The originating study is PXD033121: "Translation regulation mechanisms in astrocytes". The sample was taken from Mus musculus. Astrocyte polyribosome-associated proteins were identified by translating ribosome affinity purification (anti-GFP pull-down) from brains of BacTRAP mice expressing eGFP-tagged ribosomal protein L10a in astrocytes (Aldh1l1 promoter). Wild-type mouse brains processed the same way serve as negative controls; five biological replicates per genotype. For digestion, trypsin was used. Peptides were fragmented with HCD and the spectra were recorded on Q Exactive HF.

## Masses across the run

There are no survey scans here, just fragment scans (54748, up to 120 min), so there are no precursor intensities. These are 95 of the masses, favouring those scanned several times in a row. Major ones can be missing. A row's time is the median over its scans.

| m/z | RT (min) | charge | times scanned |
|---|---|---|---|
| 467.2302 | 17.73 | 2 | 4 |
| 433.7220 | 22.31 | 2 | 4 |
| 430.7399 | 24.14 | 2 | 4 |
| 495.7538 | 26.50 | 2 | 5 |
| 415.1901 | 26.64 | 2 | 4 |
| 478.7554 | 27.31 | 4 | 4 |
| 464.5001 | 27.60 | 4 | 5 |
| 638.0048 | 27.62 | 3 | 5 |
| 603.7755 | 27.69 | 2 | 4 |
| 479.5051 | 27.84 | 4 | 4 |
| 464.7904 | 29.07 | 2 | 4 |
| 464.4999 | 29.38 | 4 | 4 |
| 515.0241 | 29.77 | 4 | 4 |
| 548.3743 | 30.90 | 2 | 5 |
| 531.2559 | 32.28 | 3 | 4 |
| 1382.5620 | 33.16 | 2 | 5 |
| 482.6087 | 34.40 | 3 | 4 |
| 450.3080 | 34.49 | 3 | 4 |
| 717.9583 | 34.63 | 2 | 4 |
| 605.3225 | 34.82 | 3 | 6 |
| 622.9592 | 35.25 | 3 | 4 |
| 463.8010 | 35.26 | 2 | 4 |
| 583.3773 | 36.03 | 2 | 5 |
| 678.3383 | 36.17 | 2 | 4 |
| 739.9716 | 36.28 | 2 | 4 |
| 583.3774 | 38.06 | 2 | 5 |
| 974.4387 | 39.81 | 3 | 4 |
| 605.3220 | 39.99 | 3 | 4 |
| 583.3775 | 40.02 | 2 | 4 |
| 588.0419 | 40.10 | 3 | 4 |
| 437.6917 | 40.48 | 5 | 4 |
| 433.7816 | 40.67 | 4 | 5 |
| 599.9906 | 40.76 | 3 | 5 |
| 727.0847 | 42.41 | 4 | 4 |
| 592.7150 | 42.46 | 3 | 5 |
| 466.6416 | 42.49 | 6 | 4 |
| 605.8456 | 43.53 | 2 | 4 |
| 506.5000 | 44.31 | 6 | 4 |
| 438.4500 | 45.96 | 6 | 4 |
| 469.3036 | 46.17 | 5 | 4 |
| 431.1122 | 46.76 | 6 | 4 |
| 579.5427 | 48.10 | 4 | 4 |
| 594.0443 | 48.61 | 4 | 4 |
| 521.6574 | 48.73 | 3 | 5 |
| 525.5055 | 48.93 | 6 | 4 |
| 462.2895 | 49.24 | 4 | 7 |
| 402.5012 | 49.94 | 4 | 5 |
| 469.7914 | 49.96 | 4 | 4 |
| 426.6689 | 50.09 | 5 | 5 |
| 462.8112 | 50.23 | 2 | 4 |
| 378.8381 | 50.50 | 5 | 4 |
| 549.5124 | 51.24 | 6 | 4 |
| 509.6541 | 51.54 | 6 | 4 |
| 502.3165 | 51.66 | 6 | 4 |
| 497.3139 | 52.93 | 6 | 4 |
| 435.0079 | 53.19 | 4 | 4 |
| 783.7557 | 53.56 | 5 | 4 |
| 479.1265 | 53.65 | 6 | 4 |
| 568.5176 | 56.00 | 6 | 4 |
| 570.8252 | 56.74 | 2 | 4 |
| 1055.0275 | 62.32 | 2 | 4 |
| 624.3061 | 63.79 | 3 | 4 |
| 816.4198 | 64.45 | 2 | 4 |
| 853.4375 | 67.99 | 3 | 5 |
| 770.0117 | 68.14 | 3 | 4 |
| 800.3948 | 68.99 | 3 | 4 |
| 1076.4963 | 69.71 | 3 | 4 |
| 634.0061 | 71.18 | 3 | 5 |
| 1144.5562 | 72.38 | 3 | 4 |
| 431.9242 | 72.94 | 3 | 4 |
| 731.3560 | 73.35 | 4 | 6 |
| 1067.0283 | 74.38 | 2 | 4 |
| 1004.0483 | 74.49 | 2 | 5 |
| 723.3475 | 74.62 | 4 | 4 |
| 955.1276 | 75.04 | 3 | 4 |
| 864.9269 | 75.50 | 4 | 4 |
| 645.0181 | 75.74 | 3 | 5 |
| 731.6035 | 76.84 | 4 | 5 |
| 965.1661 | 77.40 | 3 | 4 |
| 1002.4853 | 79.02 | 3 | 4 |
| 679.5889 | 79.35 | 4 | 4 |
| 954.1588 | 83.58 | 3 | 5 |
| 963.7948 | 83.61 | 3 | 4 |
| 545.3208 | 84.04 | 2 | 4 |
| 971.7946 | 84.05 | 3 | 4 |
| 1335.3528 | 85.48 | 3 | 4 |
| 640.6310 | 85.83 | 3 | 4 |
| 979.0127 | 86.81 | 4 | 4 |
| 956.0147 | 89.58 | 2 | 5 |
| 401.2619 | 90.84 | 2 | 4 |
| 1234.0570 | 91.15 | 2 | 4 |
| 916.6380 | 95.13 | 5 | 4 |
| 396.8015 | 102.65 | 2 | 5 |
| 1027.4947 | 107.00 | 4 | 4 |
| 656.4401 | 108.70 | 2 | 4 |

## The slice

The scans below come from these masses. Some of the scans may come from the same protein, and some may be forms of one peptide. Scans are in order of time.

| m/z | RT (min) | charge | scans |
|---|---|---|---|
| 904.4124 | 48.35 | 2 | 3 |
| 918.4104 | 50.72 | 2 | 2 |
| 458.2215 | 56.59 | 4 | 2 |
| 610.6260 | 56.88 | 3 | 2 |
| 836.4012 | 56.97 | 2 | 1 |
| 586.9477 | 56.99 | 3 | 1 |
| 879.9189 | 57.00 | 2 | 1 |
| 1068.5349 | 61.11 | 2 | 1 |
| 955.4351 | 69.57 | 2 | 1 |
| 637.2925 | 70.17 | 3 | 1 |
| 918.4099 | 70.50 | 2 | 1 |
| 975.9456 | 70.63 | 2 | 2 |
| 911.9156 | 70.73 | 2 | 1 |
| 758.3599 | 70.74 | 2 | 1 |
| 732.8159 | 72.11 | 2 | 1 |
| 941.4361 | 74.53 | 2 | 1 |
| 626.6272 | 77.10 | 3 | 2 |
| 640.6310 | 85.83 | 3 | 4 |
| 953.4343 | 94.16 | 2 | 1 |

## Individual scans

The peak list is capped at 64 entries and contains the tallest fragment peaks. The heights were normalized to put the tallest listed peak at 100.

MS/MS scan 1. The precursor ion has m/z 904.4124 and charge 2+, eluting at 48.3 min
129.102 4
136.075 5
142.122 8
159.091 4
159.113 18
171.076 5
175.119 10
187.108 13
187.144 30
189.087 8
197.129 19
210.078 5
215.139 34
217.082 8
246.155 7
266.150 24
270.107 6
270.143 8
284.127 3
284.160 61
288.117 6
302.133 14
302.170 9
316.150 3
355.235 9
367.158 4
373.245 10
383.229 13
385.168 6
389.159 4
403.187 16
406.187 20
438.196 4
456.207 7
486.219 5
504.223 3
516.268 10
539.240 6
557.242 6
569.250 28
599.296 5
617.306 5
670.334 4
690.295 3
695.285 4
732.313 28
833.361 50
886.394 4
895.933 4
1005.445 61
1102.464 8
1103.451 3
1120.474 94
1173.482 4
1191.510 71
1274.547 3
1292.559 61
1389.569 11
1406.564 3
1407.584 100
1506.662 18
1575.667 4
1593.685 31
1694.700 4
Explained peaks: 175.119: y1 +R, 246.155: y2 +A, 406.187: y3 +C[+57.0215], 569.250: y4 +Y, 732.313: y5 +Y, 833.361: y6 +T, 1005.445: y8 +TA, 1120.474: y9 +D, 1191.510: y10 +A, 1292.559: y11 +T, 1407.584: y12 +D, 1506.662: y13 +V, 1593.685: y14 +S, 215.139: b2 +IT, 302.170: b3 +S, 516.268: b5 +VD, 389.159: y3-NH3, 886.394: y7-H2O, 1102.464: y9-H2O, 1103.451: y9-NH3, 1274.547: y11-H2O, 1389.569: y12-H2O, 695.285: y12-H2O++, 1575.667: y14-H2O, 197.129: b2-H2O, 284.160: b3-H2O, 383.229: b4-H2O, 670.334: b7-H2O, 187.144: a2, 159.113: int(SV-CO), 171.076: int(TS-H2O), 187.108: int(SV), 189.087: int(TS), 217.082: int(DT), 270.107: int(DTA-H2O), 288.117: int(DTA), 302.133: int(SVD), 316.150: int(VDT), 136.075: imm. Y
Matches:
  ITSVDTADTATYYC[+57.0215]AR, probability 99%

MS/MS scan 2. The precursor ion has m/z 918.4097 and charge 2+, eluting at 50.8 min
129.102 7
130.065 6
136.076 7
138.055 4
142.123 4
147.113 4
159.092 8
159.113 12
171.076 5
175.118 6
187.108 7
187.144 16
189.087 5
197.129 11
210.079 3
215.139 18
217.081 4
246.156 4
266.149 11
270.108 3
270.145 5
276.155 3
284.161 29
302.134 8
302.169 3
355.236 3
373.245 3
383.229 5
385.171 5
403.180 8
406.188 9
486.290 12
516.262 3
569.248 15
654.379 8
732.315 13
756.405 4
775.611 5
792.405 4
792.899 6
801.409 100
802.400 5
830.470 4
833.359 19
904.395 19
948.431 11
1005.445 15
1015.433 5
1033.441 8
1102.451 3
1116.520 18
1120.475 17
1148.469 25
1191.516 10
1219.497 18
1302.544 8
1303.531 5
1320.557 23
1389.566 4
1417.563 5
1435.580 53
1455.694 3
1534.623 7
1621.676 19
Explained peaks: 175.118: y1 +R, 246.156: y2 +A, 406.188: y3 +C[+57.0215], 569.248: y4 +Y, 732.315: y5 +Y, 833.359: y6 +T, 904.395: y7 +A, 1005.445: y8 +T, 1120.475: y9 +D, 1191.516: y10 +A, 1320.557: y11 +T[+27.9949], 1435.580: y12 +D, 1534.623: y13 +V, 1621.676: y14 +S, 215.139: b2 +IT, 302.169: b3 +S, 516.262: b5 +VD, 1102.451: y9-H2O, 1302.544: y11-H2O, 1303.531: y11-NH3, 1417.563: y12-H2O, 197.129: b2-H2O, 284.161: b3-H2O, 383.229: b4-H2O, 187.144: a2, 159.113: int(SV-CO), 171.076: int(TS-H2O), 187.108: int(SV), 189.087: int(TS), 217.081: int(DT), 302.134: int(SVD), 403.180: int(TSVD), 136.076: imm. Y
Matches:
  ITSVDT[+27.9949]ADTATYYC[+57.0215]AR, probability 50%
  ITSVDTADT[+27.9949]ATYYC[+57.0215]AR, probability 35%
Localization is not certain.

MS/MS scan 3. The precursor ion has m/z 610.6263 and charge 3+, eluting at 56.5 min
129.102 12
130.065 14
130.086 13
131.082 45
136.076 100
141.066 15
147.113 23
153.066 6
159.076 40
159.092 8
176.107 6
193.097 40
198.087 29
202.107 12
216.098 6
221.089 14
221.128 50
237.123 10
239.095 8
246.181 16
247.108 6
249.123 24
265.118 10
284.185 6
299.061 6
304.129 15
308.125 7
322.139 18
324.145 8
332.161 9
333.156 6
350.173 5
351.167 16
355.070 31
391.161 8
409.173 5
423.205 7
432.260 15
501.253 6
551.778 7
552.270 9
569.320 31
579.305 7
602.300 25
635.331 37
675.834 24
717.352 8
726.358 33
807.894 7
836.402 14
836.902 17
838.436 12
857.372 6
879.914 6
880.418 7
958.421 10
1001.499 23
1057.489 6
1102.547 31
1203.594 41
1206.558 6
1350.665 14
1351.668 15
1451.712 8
Explained peaks: 147.113: y1 +K, 246.181: y2 +V, 432.260: y3 +W, 569.320: y4 +H, 1350.665: y10, 675.834: y10++, 1451.712: y11 +T, 726.358: y11++, 807.894: y12++ +Y, 836.402: y13++ +G, 879.914: y14++ +S, 159.076: b2 +AS, 216.098: b3 +G, 129.102: y1-H2O, 130.086: y1-NH3, 717.352: y11-H2O++, 141.066: b2-H2O, 198.087: b3-H2O, 131.082: a2, 237.123: int(YT-CO), 247.108: int(YT-H2O), 265.118: int(YT), 304.129: int(GYT-H2O), 308.125: int(SGY), 322.139: int(GYT), 324.145: int(HW), 409.173: int(SGYT), 136.076: imm. Y, 159.092: imm. W, 836.902: y13++ isotope, 880.418: y14++ isotope, 1351.668: y10 isotope
Matches:
  ASGYTLTSYWMHWVK, probability 99%

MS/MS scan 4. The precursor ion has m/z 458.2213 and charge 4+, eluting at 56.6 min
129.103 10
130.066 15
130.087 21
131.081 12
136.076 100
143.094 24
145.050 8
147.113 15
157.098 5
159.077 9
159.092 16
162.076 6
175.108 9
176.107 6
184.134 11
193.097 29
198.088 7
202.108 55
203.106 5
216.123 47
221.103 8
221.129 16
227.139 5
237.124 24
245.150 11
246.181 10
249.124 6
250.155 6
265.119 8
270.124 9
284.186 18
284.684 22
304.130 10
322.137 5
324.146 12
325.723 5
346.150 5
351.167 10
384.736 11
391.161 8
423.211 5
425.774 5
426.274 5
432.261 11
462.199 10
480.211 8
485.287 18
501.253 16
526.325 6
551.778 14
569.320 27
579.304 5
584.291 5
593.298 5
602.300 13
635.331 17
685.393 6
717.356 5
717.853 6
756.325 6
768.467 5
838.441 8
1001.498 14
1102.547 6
Same neutral mass as scan 3, at another charge and at about the same time. The peaks in common include that scan's b2, y1, y2, y3 and y4.
Explained peaks: 147.113: y1 +K, 246.181: y2 +V, 432.261: y3 +W, 569.320: y4 +H, 159.077: b2 +AS, 480.211: b5 +GYT, 593.298: b6 +L, 129.103: y1-H2O, 130.087: y1-NH3, 717.356: y11-H2O++, 717.853: y11-NH3++, 198.088: b3-H2O, 462.199: b5-H2O, 131.081: a2, 136.076: imm. Y, 159.092: imm. W
Matches:
  ASGYTLTSYWMHWVK, probability 99%

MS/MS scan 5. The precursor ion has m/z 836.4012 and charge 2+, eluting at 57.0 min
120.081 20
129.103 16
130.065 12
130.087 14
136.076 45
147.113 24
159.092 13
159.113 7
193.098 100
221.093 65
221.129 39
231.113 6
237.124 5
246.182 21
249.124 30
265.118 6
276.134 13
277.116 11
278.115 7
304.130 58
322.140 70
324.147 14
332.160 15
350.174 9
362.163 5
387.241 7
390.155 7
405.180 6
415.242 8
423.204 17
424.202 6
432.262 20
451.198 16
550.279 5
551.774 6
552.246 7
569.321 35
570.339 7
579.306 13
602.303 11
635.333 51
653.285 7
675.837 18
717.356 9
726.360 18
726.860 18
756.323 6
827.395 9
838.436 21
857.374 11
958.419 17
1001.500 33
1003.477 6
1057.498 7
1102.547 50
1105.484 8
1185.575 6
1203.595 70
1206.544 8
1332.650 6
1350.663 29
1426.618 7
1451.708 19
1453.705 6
Compared with scan 4, the neutral mass is about 158.07 Da lighter. The peaks in common include that scan's y1, y2, y3 and y4. Shifted by that mass: that scan's b5 to 322.140 (b3 here).
Explained peaks: 147.113: y1 +K, 246.182: y2 +V, 432.262: y3 +W, 569.321: y4 +H, 1350.663: y10, 675.837: y10++, 1451.708: y11 +T, 726.360: y11++, 221.093: b2 +GY, 322.140: b3 +T, 1426.618: b11, 129.103: y1-H2O, 130.087: y1-NH3, 1332.650: y10-H2O, 717.356: y11-H2O++, 304.130: b3-H2O, 193.098: a2, 827.395: parent-H2O++, 237.124: int(YT-CO), 265.118: int(YT), 324.147: int(HW), 136.076: imm. Y, 159.092: imm. W, 726.860: y11++ isotope
Matches:
  GYTLTSYWMHWVK, probability 99%

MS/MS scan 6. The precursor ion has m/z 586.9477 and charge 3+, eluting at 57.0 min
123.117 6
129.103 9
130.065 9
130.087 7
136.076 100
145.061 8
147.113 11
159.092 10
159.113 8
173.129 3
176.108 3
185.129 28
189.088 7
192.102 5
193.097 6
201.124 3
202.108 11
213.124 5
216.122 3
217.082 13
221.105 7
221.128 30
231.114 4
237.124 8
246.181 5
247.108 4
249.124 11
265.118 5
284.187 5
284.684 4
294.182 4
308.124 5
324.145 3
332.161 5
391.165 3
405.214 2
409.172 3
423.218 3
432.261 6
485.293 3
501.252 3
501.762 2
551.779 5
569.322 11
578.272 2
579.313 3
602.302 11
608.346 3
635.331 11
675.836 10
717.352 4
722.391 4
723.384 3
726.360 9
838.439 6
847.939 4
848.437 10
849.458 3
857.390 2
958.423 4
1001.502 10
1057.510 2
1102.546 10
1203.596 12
Relative to scan 4, the neutral mass is about 71.03 Da lighter. Recurring here: that scan's y1, y2, y3 and y4. Shifted by that mass: that scan's b5 to 409.172 (b4 here).
Explained peaks: 147.113: y1 +K, 246.181: y2 +V, 432.261: y3 +W, 569.322: y4 +H, 675.836: y10++, 726.360: y11++ +T, 145.061: b2 +SG, 308.124: b3 +Y, 409.172: b4 +T, 129.103: y1-H2O, 130.087: y1-NH3, 717.352: y11-H2O++, 391.165: b4-H2O, 136.076: imm. Y, 159.092: imm. W
Matches:
  SGYTLTSYWMHWVK, probability 99%

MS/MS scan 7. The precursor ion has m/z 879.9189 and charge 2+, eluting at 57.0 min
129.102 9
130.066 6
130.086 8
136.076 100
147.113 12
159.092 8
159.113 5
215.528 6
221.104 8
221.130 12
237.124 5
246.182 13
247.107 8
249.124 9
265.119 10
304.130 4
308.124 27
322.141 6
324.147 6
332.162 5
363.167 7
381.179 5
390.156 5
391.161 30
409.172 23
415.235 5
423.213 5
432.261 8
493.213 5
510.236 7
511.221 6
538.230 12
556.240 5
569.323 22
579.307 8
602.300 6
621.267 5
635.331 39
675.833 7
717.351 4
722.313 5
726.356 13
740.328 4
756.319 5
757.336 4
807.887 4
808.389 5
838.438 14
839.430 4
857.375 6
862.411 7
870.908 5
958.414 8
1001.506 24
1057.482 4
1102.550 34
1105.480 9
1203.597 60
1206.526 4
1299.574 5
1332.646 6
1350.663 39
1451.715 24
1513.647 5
Same neutral mass as scan 6, at another charge and at about the same time. Shared peaks include that scan's b3, b4, y1, y2, y3, y4, y10++ and y11++.
Explained peaks: 147.113: y1 +K, 246.182: y2 +V, 432.261: y3 +W, 569.323: y4 +H, 1350.663: y10, 675.833: y10++, 1451.715: y11 +T, 726.356: y11++, 807.887: y12++ +Y, 308.124: b3 +SGY, 409.172: b4 +T, 1513.647: b12, 757.336: b12++, 129.102: y1-H2O, 130.086: y1-NH3, 415.235: y3-NH3, 1332.646: y10-H2O, 717.351: y11-H2O++, 391.161: b4-H2O, 381.179: a4, 870.908: parent-H2O++, 237.124: int(YT-CO), 247.107: int(YT-H2O), 265.119: int(YT), 304.130: int(GYT-H2O), 322.141: int(GYT), 324.147: int(HW), 423.213: int(HWV), 538.230: int(TSYW), 136.076: imm. Y, 159.092: imm. W, 808.389: y12++ isotope
Matches:
  SGYTLTSYWMHWVK, probability 99%

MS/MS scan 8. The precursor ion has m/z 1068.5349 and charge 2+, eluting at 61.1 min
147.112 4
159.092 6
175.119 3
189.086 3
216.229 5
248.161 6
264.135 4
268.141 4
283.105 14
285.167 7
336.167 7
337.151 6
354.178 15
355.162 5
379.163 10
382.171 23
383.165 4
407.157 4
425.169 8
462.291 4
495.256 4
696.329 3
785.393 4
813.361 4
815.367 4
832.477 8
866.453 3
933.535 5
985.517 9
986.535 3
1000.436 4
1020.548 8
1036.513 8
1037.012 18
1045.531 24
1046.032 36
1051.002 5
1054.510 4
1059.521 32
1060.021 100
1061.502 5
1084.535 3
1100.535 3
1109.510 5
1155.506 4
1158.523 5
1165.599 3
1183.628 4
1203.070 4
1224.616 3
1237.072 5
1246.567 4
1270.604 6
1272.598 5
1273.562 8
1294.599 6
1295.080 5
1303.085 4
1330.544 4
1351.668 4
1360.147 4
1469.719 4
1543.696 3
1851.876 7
Explained peaks: 175.119: y1 +R, 785.393: y7, 1084.535: y10 +IGE, 1270.604: y11 +W, 1851.876: y17, 285.167: b2 +QR, 866.453: b8, 1165.599: b10 +WI, 1351.668: b12 +GE, 268.141: b2-NH3, 1059.521: parent-H2O++, 1060.021: parent-NH3++, 159.092: imm. W
Matches:
  QRPGQGLEWIGEINPNDGR, probability 90%

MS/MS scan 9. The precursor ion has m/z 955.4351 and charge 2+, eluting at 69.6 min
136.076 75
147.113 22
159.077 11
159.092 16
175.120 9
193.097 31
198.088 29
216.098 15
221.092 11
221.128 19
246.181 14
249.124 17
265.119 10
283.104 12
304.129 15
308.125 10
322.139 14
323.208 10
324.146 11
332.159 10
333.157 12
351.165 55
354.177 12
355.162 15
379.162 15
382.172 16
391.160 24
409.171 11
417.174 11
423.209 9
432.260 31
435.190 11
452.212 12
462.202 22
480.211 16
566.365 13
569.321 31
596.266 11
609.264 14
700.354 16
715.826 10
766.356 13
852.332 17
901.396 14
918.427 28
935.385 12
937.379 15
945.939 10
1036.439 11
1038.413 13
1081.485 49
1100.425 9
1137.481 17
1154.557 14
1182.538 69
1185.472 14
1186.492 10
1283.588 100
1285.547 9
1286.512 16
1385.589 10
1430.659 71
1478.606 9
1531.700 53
Explained peaks: 147.113: y1 +K, 246.181: y2 +V, 432.260: y3 +W, 569.321: y4 +H, 700.354: y5 +M, 918.427: y6 +W[+31.9898], 1081.485: y7 +Y, 1182.538: y8 +T, 1283.588: y9 +T, 1430.659: y10 +F, 715.826: y10++, 1531.700: y11 +T, 766.356: y11++, 159.077: b2 +AS, 216.098: b3 +G, 379.162: b4 +Y, 480.211: b5 +T, 1478.606: b12, 901.396: y6-NH3, 198.088: b3-H2O, 462.202: b5-H2O, 609.264: b6-H2O, 351.165: a4, 452.212: a5, 193.097: int(GY-CO), 221.092: int(GY), 221.128: int(TF-CO), 249.124: int(TF), 265.119: int(YT), 304.129: int(GYT-H2O), 308.125: int(SGY), 322.139: int(GYT), 324.146: int(HW), 409.171: int(SGYT), 136.076: imm. Y, 159.092: imm. W
Matches:
  ASGYTFTTYW[+31.9898]MHWVK, probability 85%

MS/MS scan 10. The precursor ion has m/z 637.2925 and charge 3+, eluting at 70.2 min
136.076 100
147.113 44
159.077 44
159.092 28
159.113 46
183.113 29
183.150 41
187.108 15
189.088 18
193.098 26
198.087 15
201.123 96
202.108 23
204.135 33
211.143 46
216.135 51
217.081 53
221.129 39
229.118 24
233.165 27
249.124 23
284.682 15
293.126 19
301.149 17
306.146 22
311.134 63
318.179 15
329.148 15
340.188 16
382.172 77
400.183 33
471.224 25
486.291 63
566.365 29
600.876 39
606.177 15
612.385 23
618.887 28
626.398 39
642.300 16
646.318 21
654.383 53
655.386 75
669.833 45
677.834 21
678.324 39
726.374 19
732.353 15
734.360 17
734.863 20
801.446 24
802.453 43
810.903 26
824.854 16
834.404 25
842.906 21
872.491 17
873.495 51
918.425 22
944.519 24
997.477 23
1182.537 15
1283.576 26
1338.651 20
Explained peaks: 147.113: y1 +K, 732.353: y5, 918.425: y6 +W, 1182.537: y8 +TY, 1283.576: y9 +T, 642.300: y9++, 159.077: b2 +AS, 198.087: b3-H2O, 136.076: imm. Y, 159.092: imm. W
Matches:
  ASGYTFTTYWM[+31.9898]HWVK, probability 25%
  ASGYTFTTYWMHW[+31.9898]VK, probability 15%
Localization is not certain.

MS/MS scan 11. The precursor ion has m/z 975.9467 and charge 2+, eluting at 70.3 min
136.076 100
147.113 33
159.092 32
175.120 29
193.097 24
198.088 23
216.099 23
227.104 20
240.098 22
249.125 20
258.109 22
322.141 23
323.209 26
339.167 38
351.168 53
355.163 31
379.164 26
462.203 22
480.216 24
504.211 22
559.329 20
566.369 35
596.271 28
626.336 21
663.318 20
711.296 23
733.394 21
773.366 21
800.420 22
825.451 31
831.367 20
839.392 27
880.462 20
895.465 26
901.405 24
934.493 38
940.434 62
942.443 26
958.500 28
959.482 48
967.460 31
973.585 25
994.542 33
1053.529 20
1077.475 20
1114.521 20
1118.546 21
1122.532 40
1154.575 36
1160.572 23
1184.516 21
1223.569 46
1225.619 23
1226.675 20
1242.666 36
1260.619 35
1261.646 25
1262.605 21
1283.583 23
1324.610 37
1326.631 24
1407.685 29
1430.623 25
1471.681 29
Compared with scan 9, this peptide measures about 41.02 Da heavier. Recurring here: that scan's b3, b4, b5 and y1. Moved by the same mass: that scan's y7 to 1122.532, y8 to 1223.569, y9 to 1324.610, y10 to 1471.681.
Explained peaks: 147.113: y1 +K, 626.336: y4 +H[+57.0215]WV, 773.366: y5 +M[+15.9949], 1122.532: y7 +YW, 1223.569: y8 +T, 1324.610: y9 +T, 1471.681: y10 +F, 940.434: y14++, 216.099: b3 +ASG, 379.164: b4 +Y, 480.216: b5 +T, 895.465: y6-CH4SO, 942.443: y6-NH3, 1260.619: y9-CH4SO, 1407.685: y10-CH4SO, 198.088: b3-H2O, 462.203: b5-H2O, 351.168: a4, 322.141: int(GYT), 136.076: imm. Y, 159.092: imm. W
Matches:
  ASGYTFTTYWM[+15.9949]H[+57.0215]WVK, probability 70%

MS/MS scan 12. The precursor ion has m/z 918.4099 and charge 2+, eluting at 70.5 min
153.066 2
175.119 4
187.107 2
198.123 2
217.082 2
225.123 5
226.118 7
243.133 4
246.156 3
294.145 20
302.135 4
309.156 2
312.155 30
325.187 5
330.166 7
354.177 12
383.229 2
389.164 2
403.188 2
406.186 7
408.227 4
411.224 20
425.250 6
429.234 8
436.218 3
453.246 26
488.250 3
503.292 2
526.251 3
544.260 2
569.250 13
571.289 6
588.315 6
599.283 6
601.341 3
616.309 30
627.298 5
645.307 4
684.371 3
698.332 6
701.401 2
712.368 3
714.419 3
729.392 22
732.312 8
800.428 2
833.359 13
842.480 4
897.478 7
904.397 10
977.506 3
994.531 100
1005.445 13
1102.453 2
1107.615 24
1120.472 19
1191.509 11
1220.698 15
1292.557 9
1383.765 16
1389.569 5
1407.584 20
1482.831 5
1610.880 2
Relative to scan 1, the neutral mass is about 27.99 Da heavier. The peaks in common include scan 1's y4, y5, y6, y8, y9, y10, y11 and y12. Shifted by that mass: scan 1's b2 to 243.133, b3 to 330.166, b5 to 544.260.
Explained peaks: 175.119: y1 +R, 246.156: y2 +A, 406.186: y3 +C[+57.0215], 569.250: y4 +Y, 732.312: y5 +Y, 833.359: y6 +T, 904.397: y7 +A, 1005.445: y8 +T, 1120.472: y9 +D, 1191.509: y10 +A, 1292.557: y11 +T, 1407.584: y12 +D, 243.133: b2 +[+27.9949]-IT, 330.166: b3 +S, 429.234: b4 +V, 544.260: b5 +D, 645.307: b6 +T, 389.164: y3-NH3, 1102.453: y9-H2O, 1389.569: y12-H2O, 225.123: b2-H2O, 312.155: b3-H2O, 411.224: b4-H2O, 526.251: b5-H2O, 627.298: b6-H2O, 698.332: b7-H2O, 302.135: int(SVD)
Matches:
  [+27.9949]-ITSVDTADTATYYC[+57.0215]AR, probability 70%
  IT[+27.9949]SVDTADTATYYC[+57.0215]AR, probability 15%
Localization is not certain.

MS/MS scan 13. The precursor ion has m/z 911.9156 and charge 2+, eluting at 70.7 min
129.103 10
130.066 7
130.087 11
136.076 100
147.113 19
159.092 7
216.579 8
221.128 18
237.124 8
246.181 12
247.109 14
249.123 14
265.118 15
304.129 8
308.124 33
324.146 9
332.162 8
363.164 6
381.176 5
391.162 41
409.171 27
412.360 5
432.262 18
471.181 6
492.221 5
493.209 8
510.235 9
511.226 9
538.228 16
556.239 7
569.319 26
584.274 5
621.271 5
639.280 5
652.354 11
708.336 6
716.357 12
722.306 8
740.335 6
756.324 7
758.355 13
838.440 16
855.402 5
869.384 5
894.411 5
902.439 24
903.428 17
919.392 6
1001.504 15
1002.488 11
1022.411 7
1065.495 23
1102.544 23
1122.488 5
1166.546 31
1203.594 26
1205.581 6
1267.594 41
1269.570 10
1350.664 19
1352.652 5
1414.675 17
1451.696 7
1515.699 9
Against scan 9, this peptide measures about 87.04 Da lighter. Shared peaks include scan 9's y1, y2, y3 and y4.
Explained peaks: 147.113: y1 +K, 246.181: y2 +V, 432.262: y3 +W, 569.319: y4 +H, 716.357: y5 +M[+15.9949], 902.439: y6 +W, 1065.495: y7 +Y, 1166.546: y8 +T, 1267.594: y9 +T, 1414.675: y10 +F, 1515.699: y11 +T, 758.355: y11++, 308.124: b3 +SGY, 409.171: b4 +T, 556.239: b5 +F, 129.103: y1-H2O, 130.087: y1-NH3, 652.354: y5-CH4SO, 838.440: y6-CH4SO, 1001.504: y7-CH4SO, 1102.544: y8-CH4SO, 1203.594: y9-CH4SO, 1350.664: y10-CH4SO, 391.162: b4-H2O, 538.228: b5-H2O, 639.280: b6-H2O, 740.335: b7-H2O, 381.176: a4, 221.128: int(TF-CO), 237.124: int(YT-CO), 247.109: int(YT-H2O), 249.123: int(TF), 265.118: int(YT), 324.146: int(HW), 471.181: int(WM[+15.9949]H), 136.076: imm. Y, 159.092: imm. W
Matches:
  SGYTFTTYWM[+15.9949]HWVK, probability 98%

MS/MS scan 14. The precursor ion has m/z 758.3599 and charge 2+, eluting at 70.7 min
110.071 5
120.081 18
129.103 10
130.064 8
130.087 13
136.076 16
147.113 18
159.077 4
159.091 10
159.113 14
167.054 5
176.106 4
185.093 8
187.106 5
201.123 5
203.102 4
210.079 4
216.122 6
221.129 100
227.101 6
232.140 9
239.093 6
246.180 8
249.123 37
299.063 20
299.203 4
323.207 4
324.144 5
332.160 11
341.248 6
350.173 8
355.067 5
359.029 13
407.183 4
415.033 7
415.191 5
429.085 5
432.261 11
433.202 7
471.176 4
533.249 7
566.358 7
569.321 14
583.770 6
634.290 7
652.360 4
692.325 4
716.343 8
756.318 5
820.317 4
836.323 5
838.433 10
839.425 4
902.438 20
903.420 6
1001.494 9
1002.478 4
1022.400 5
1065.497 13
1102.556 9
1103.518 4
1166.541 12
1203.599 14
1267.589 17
Against scan 13, the neutral mass is about 307.11 Da lighter. Recurring here: that scan's y2, y3, y4, y5, y6, y7, y8 and y9. Moved by the same mass: that scan's b5 to 249.123 (b2 here).
Explained peaks: 147.113: y1 +K, 246.180: y2 +V, 432.261: y3 +W, 569.321: y4 +H, 716.343: y5 +M[+15.9949], 902.438: y6 +W, 1065.497: y7 +Y, 533.249: y7++, 1166.541: y8 +T, 583.770: y8++, 1267.589: y9 +T, 634.290: y9++, 249.123: b2 +TF, 350.173: b3 +T, 129.103: y1-H2O, 130.087: y1-NH3, 652.360: y5-CH4SO, 838.433: y6-CH4SO, 1001.494: y7-CH4SO, 1203.599: y9-CH4SO, 332.160: b3-H2O, 433.202: b4-H2O, 221.129: a2, 185.093: int(TT-H2O), 203.102: int(TT), 324.144: int(HW), 471.176: int(WM[+15.9949]H), 110.071: imm. H, 120.081: imm. F, 136.076: imm. Y, 159.091: imm. W
Matches:
  TFTTYWM[+15.9949]HWVK, probability 98%

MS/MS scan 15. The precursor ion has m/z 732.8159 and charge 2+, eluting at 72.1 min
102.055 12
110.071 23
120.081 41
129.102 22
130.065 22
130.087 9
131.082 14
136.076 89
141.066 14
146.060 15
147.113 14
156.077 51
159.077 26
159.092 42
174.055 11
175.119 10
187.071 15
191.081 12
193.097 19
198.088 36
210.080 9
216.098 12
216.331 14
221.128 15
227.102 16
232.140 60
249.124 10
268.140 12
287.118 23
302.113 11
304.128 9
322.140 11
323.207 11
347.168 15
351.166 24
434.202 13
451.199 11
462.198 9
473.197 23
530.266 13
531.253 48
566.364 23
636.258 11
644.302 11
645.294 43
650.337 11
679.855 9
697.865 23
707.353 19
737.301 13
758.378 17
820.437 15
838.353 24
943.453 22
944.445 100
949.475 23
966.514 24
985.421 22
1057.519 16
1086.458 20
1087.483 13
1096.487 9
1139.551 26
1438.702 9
Against scan 9, this peptide measures about 445.24 Da lighter. Shared peaks include scan 9's b2 and b3. Moved by the same mass: that scan's y6 to 473.197 (y3 here), y7 to 636.258 (y4 here), y8 to 737.301 (y5 here), y9 to 838.353 (y6 here), y10 to 985.421 (y7 here).
Explained peaks: 156.077: y1 +H, 287.118: y2 +M, 473.197: y3 +W, 636.258: y4 +Y, 737.301: y5 +T, 838.353: y6 +T, 985.421: y7 +F, 1086.458: y8 +T, 159.077: b2 +AS, 216.098: b3 +G, 141.066: b2-H2O, 198.088: b3-H2O, 462.198: b5-H2O, 131.082: a2, 304.128: int(GYT-H2O), 322.140: int(GYT), 451.199: int(TYW), 110.071: imm. H, 120.081: imm. F, 136.076: imm. Y, 159.092: imm. W
Matches:
  ASGYTFTTYWMH, probability 99%

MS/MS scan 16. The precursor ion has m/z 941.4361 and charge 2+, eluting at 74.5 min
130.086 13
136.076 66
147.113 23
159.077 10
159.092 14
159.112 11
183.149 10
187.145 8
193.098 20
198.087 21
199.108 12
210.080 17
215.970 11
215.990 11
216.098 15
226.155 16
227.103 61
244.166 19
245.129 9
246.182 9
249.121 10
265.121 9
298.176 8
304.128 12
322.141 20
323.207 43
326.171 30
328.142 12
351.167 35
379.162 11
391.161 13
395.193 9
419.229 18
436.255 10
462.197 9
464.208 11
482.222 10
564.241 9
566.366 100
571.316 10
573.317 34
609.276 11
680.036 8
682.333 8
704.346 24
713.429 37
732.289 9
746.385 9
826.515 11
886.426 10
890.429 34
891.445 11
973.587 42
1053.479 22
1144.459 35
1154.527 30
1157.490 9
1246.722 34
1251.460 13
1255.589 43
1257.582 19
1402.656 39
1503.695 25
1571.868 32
Compared with scan 9, the neutral mass is about 28.00 Da lighter. Recurring here: scan 9's b2, b3, b4, y1 and y2. Shifted by that mass: scan 9's y6 to 890.429, y7 to 1053.479, y8 to 1154.527, y9 to 1255.589, y10 to 1402.656.
Explained peaks: 147.113: y1 +K, 246.182: y2 +V, 436.255: y3 +W[+3.9949], 573.317: y4 +H, 704.346: y5 +M, 890.429: y6 +W, 1053.479: y7 +Y, 1154.527: y8 +T, 1255.589: y9 +T, 1402.656: y10 +F, 1503.695: y11 +T, 159.077: b2 +AS, 216.098: b3 +G, 379.162: b4 +Y, 130.086: y1-NH3, 419.229: y3-NH3, 198.087: b3-H2O, 462.197: b5-H2O, 609.276: b6-H2O, 351.167: a4, 304.128: int(GYT-H2O), 322.141: int(GYT), 136.076: imm. Y, 159.092: imm. W
Matches:
  ASGYTFTTYWMHW[+3.9949]VK, probability 90%

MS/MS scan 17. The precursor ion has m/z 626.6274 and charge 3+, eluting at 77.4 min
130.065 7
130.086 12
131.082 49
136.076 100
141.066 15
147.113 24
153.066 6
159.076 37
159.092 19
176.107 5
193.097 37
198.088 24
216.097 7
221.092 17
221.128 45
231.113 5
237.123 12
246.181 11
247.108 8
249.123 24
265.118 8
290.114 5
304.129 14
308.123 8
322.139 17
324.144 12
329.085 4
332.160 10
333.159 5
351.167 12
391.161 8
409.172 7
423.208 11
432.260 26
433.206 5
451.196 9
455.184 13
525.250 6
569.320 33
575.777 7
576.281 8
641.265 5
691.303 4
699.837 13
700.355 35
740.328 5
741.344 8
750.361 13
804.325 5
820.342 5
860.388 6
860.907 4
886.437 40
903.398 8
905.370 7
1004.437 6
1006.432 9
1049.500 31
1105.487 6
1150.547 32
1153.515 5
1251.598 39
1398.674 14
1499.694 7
Compared with scan 16, the neutral mass is about 4.00 Da lighter. The peaks in common include that scan's b2, b3, y1 and y2. Moved by the same mass: that scan's y3 to 432.260, y4 to 569.320, y5 to 700.355, y6 to 886.437, y7 to 1049.500.
Explained peaks: 147.113: y1 +K, 246.181: y2 +V, 432.260: y3 +W, 569.320: y4 +H, 700.355: y5 +M, 886.437: y6 +W, 1049.500: y7 +Y, 525.250: y7++, 1150.547: y8 +T, 575.777: y8++, 1251.598: y9 +T, 1398.674: y10 +F, 699.837: y10++, 1499.694: y11 +T, 750.361: y11++, 159.076: b2 +AS, 216.097: b3 +G, 130.086: y1-NH3, 141.066: b2-H2O, 198.088: b3-H2O, 131.082: a2, 193.097: int(GY-CO), 221.092: int(GY), 221.128: int(TF-CO), 231.113: int(TF-H2O), 237.123: int(YT-CO), 247.108: int(YT-H2O), 249.123: int(TF), 265.118: int(YT), 290.114: int(SGY-H2O), 304.129: int(GYT-H2O), 308.123: int(SGY), 322.139: int(GYT), 324.144: int(HW), 409.172: int(SGYT), 451.196: int(TYW), 455.184: int(WMH), 641.265: int(WMHW), 136.076: imm. Y, 159.092: imm. W, 576.281: y8++ isotope
Matches:
  ASGYTFTTYWMHWVK, probability 99%

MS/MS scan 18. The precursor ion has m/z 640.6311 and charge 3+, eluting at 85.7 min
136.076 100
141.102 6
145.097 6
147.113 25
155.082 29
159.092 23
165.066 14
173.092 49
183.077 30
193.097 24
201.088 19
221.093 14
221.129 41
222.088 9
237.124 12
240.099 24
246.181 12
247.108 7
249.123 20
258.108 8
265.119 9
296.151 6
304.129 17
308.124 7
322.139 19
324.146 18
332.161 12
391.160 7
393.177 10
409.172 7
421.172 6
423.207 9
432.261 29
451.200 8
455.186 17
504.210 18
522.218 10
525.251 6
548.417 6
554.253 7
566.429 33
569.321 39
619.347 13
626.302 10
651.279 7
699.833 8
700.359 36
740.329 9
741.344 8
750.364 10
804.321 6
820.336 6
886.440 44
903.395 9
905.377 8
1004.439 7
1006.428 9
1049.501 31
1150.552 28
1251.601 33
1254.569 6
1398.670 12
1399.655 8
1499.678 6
Relative to scan 17, this peptide measures about 42.01 Da heavier. The peaks in common include scan 17's y6, y7, y7++, y8, y9, y10, y10++ and y11++. Moved by the same mass: that scan's b2 to 201.088, b3 to 258.108.
Explained peaks: 147.113: y1 +K, 246.181: y2 +V, 432.261: y3 +W, 569.321: y4 +H, 700.359: y5 +M, 886.440: y6 +W, 1049.501: y7 +Y, 525.251: y7++, 1150.552: y8 +T, 1251.601: y9 +T, 626.302: y9++, 1398.670: y10 +F, 699.833: y10++, 750.364: y11++ +T, 201.088: b2 +[+42.0106]-AS, 258.108: b3 +G, 421.172: b4 +Y, 522.218: b5 +T, 183.077: b2-H2O, 240.099: b3-H2O, 504.210: b5-H2O, 651.279: b6-H2O, 173.092: a2, 393.177: a4, 193.097: int(GY-CO), 221.093: int(GY), 221.129: int(TF-CO), 237.124: int(YT-CO), 247.108: int(YT-H2O), 249.123: int(TF), 265.119: int(YT), 296.151: int(HW-CO), 304.129: int(GYT-H2O), 308.124: int(SGY), 322.139: int(GYT), 324.146: int(HW), 409.172: int(SGYT), 451.200: int(TYW), 455.186: int(WMH), 554.253: int(MHWV), 136.076: imm. Y, 159.092: imm. W
Matches:
  [+42.0106]-ASGYTFTTYWMHWVK, probability 85%

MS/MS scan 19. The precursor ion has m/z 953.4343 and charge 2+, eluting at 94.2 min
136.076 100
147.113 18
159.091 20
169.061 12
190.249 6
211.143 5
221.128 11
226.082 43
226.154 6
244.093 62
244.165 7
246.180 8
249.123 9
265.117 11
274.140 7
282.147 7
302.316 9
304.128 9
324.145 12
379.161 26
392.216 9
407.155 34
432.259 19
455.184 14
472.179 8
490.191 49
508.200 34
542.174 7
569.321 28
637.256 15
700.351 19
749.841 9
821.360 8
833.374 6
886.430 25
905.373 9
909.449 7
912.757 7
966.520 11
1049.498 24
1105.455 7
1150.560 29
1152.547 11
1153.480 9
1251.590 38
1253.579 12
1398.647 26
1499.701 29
Relative to scan 17, the neutral mass is about 27.99 Da heavier. Recurring here: that scan's y4, y5, y6, y7, y8, y9, y10 and y11. Shifted by that mass: scan 17's b3 to 244.093.
Explained peaks: 147.113: y1 +K, 246.180: y2 +V, 432.259: y3 +W, 569.321: y4 +H, 700.351: y5 +M, 886.430: y6 +W, 1049.498: y7 +Y, 1150.560: y8 +T, 1251.590: y9 +T, 1398.647: y10 +F, 1499.701: y11 +T, 244.093: b3 +[+27.9949]-ASG, 407.155: b4 +Y, 508.200: b5 +T, 169.061: b2-H2O, 226.082: b3-H2O, 490.191: b5-H2O, 637.256: b6-H2O, 379.161: a4, 221.128: int(TF-CO), 249.123: int(TF), 265.117: int(YT), 324.145: int(HW), 455.184: int(WMH), 136.076: imm. Y, 159.091: imm. W
Matches:
  [+27.9949]-ASGYTFTTYWMHWVK, probability 85%

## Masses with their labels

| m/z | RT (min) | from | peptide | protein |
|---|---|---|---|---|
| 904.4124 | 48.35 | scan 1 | ITSVDTADTATYYC[+57.0215]AR | Ighv8-12 |
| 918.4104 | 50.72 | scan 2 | ITSVDT[+27.9949]ADTATYYC[+57.0215]AR (site uncertain) | Ighv8-12 |
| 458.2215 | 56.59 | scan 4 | ASGYTLTSYWMHWVK | HC protein (A0A0C6E3V3) |
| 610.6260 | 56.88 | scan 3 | ASGYTLTSYWMHWVK | HC protein (A0A0C6E3V3) |
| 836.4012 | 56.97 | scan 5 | GYTLTSYWMHWVK | HC protein (A0A0C6E3V3) |
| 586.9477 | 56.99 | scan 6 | SGYTLTSYWMHWVK | HC protein (A0A0C6E3V3) |
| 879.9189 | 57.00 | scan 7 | SGYTLTSYWMHWVK | HC protein (A0A0C6E3V3) |
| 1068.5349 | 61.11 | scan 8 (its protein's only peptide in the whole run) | QRPGQGLEWIGEINPNDGR | Ig heavy chain V region TEPC 1017 (P03980) (rests on one peptide) |
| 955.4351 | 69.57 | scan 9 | ASGYTFTTYW[+31.9898]MHWVK | scFv 6H8 |
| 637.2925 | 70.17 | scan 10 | ASGYTFTTYWM[+31.9898]HWVK (only a guess) | scFv 6H8, if the peptide is right |
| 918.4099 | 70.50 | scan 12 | [+27.9949]-ITSVDTADTATYYC[+57.0215]AR (site uncertain) | Ighv8-12 |
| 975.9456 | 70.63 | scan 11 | ASGYTFTTYWM[+15.9949]H[+57.0215]WVK (uncertain) | scFv 6H8, if the peptide is right |
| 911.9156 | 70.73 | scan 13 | SGYTFTTYWM[+15.9949]HWVK | scFv 6H8 |
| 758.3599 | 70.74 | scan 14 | TFTTYWM[+15.9949]HWVK | scFv 6H8 |
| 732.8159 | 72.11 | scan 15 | ASGYTFTTYWMH | scFv 6H8 |
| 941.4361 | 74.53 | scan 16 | ASGYTFTTYWMHW[+3.9949]VK | scFv 6H8 |
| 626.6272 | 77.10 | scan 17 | ASGYTFTTYWMHWVK | scFv 6H8 |
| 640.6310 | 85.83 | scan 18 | [+42.0106]-ASGYTFTTYWMHWVK | scFv 6H8 |
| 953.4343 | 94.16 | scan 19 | [+27.9949]-ASGYTFTTYWMHWVK | scFv 6H8 |

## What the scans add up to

- Scans 3, 4, 5, 6 and 7: 3 peptides of HC protein (HC, A0A0C6E3V3). These scans cover residues 43-57 of its 463 residues.
- Scans 9, 13, 14, 15, 16, 17, 18 and 19: 4 peptides of ScFv 6H8 protein (scFv 6H8, Q7TQM2). These scans cover residues 24-38 of its 243 residues. Scans 10 and 11 may belong here too.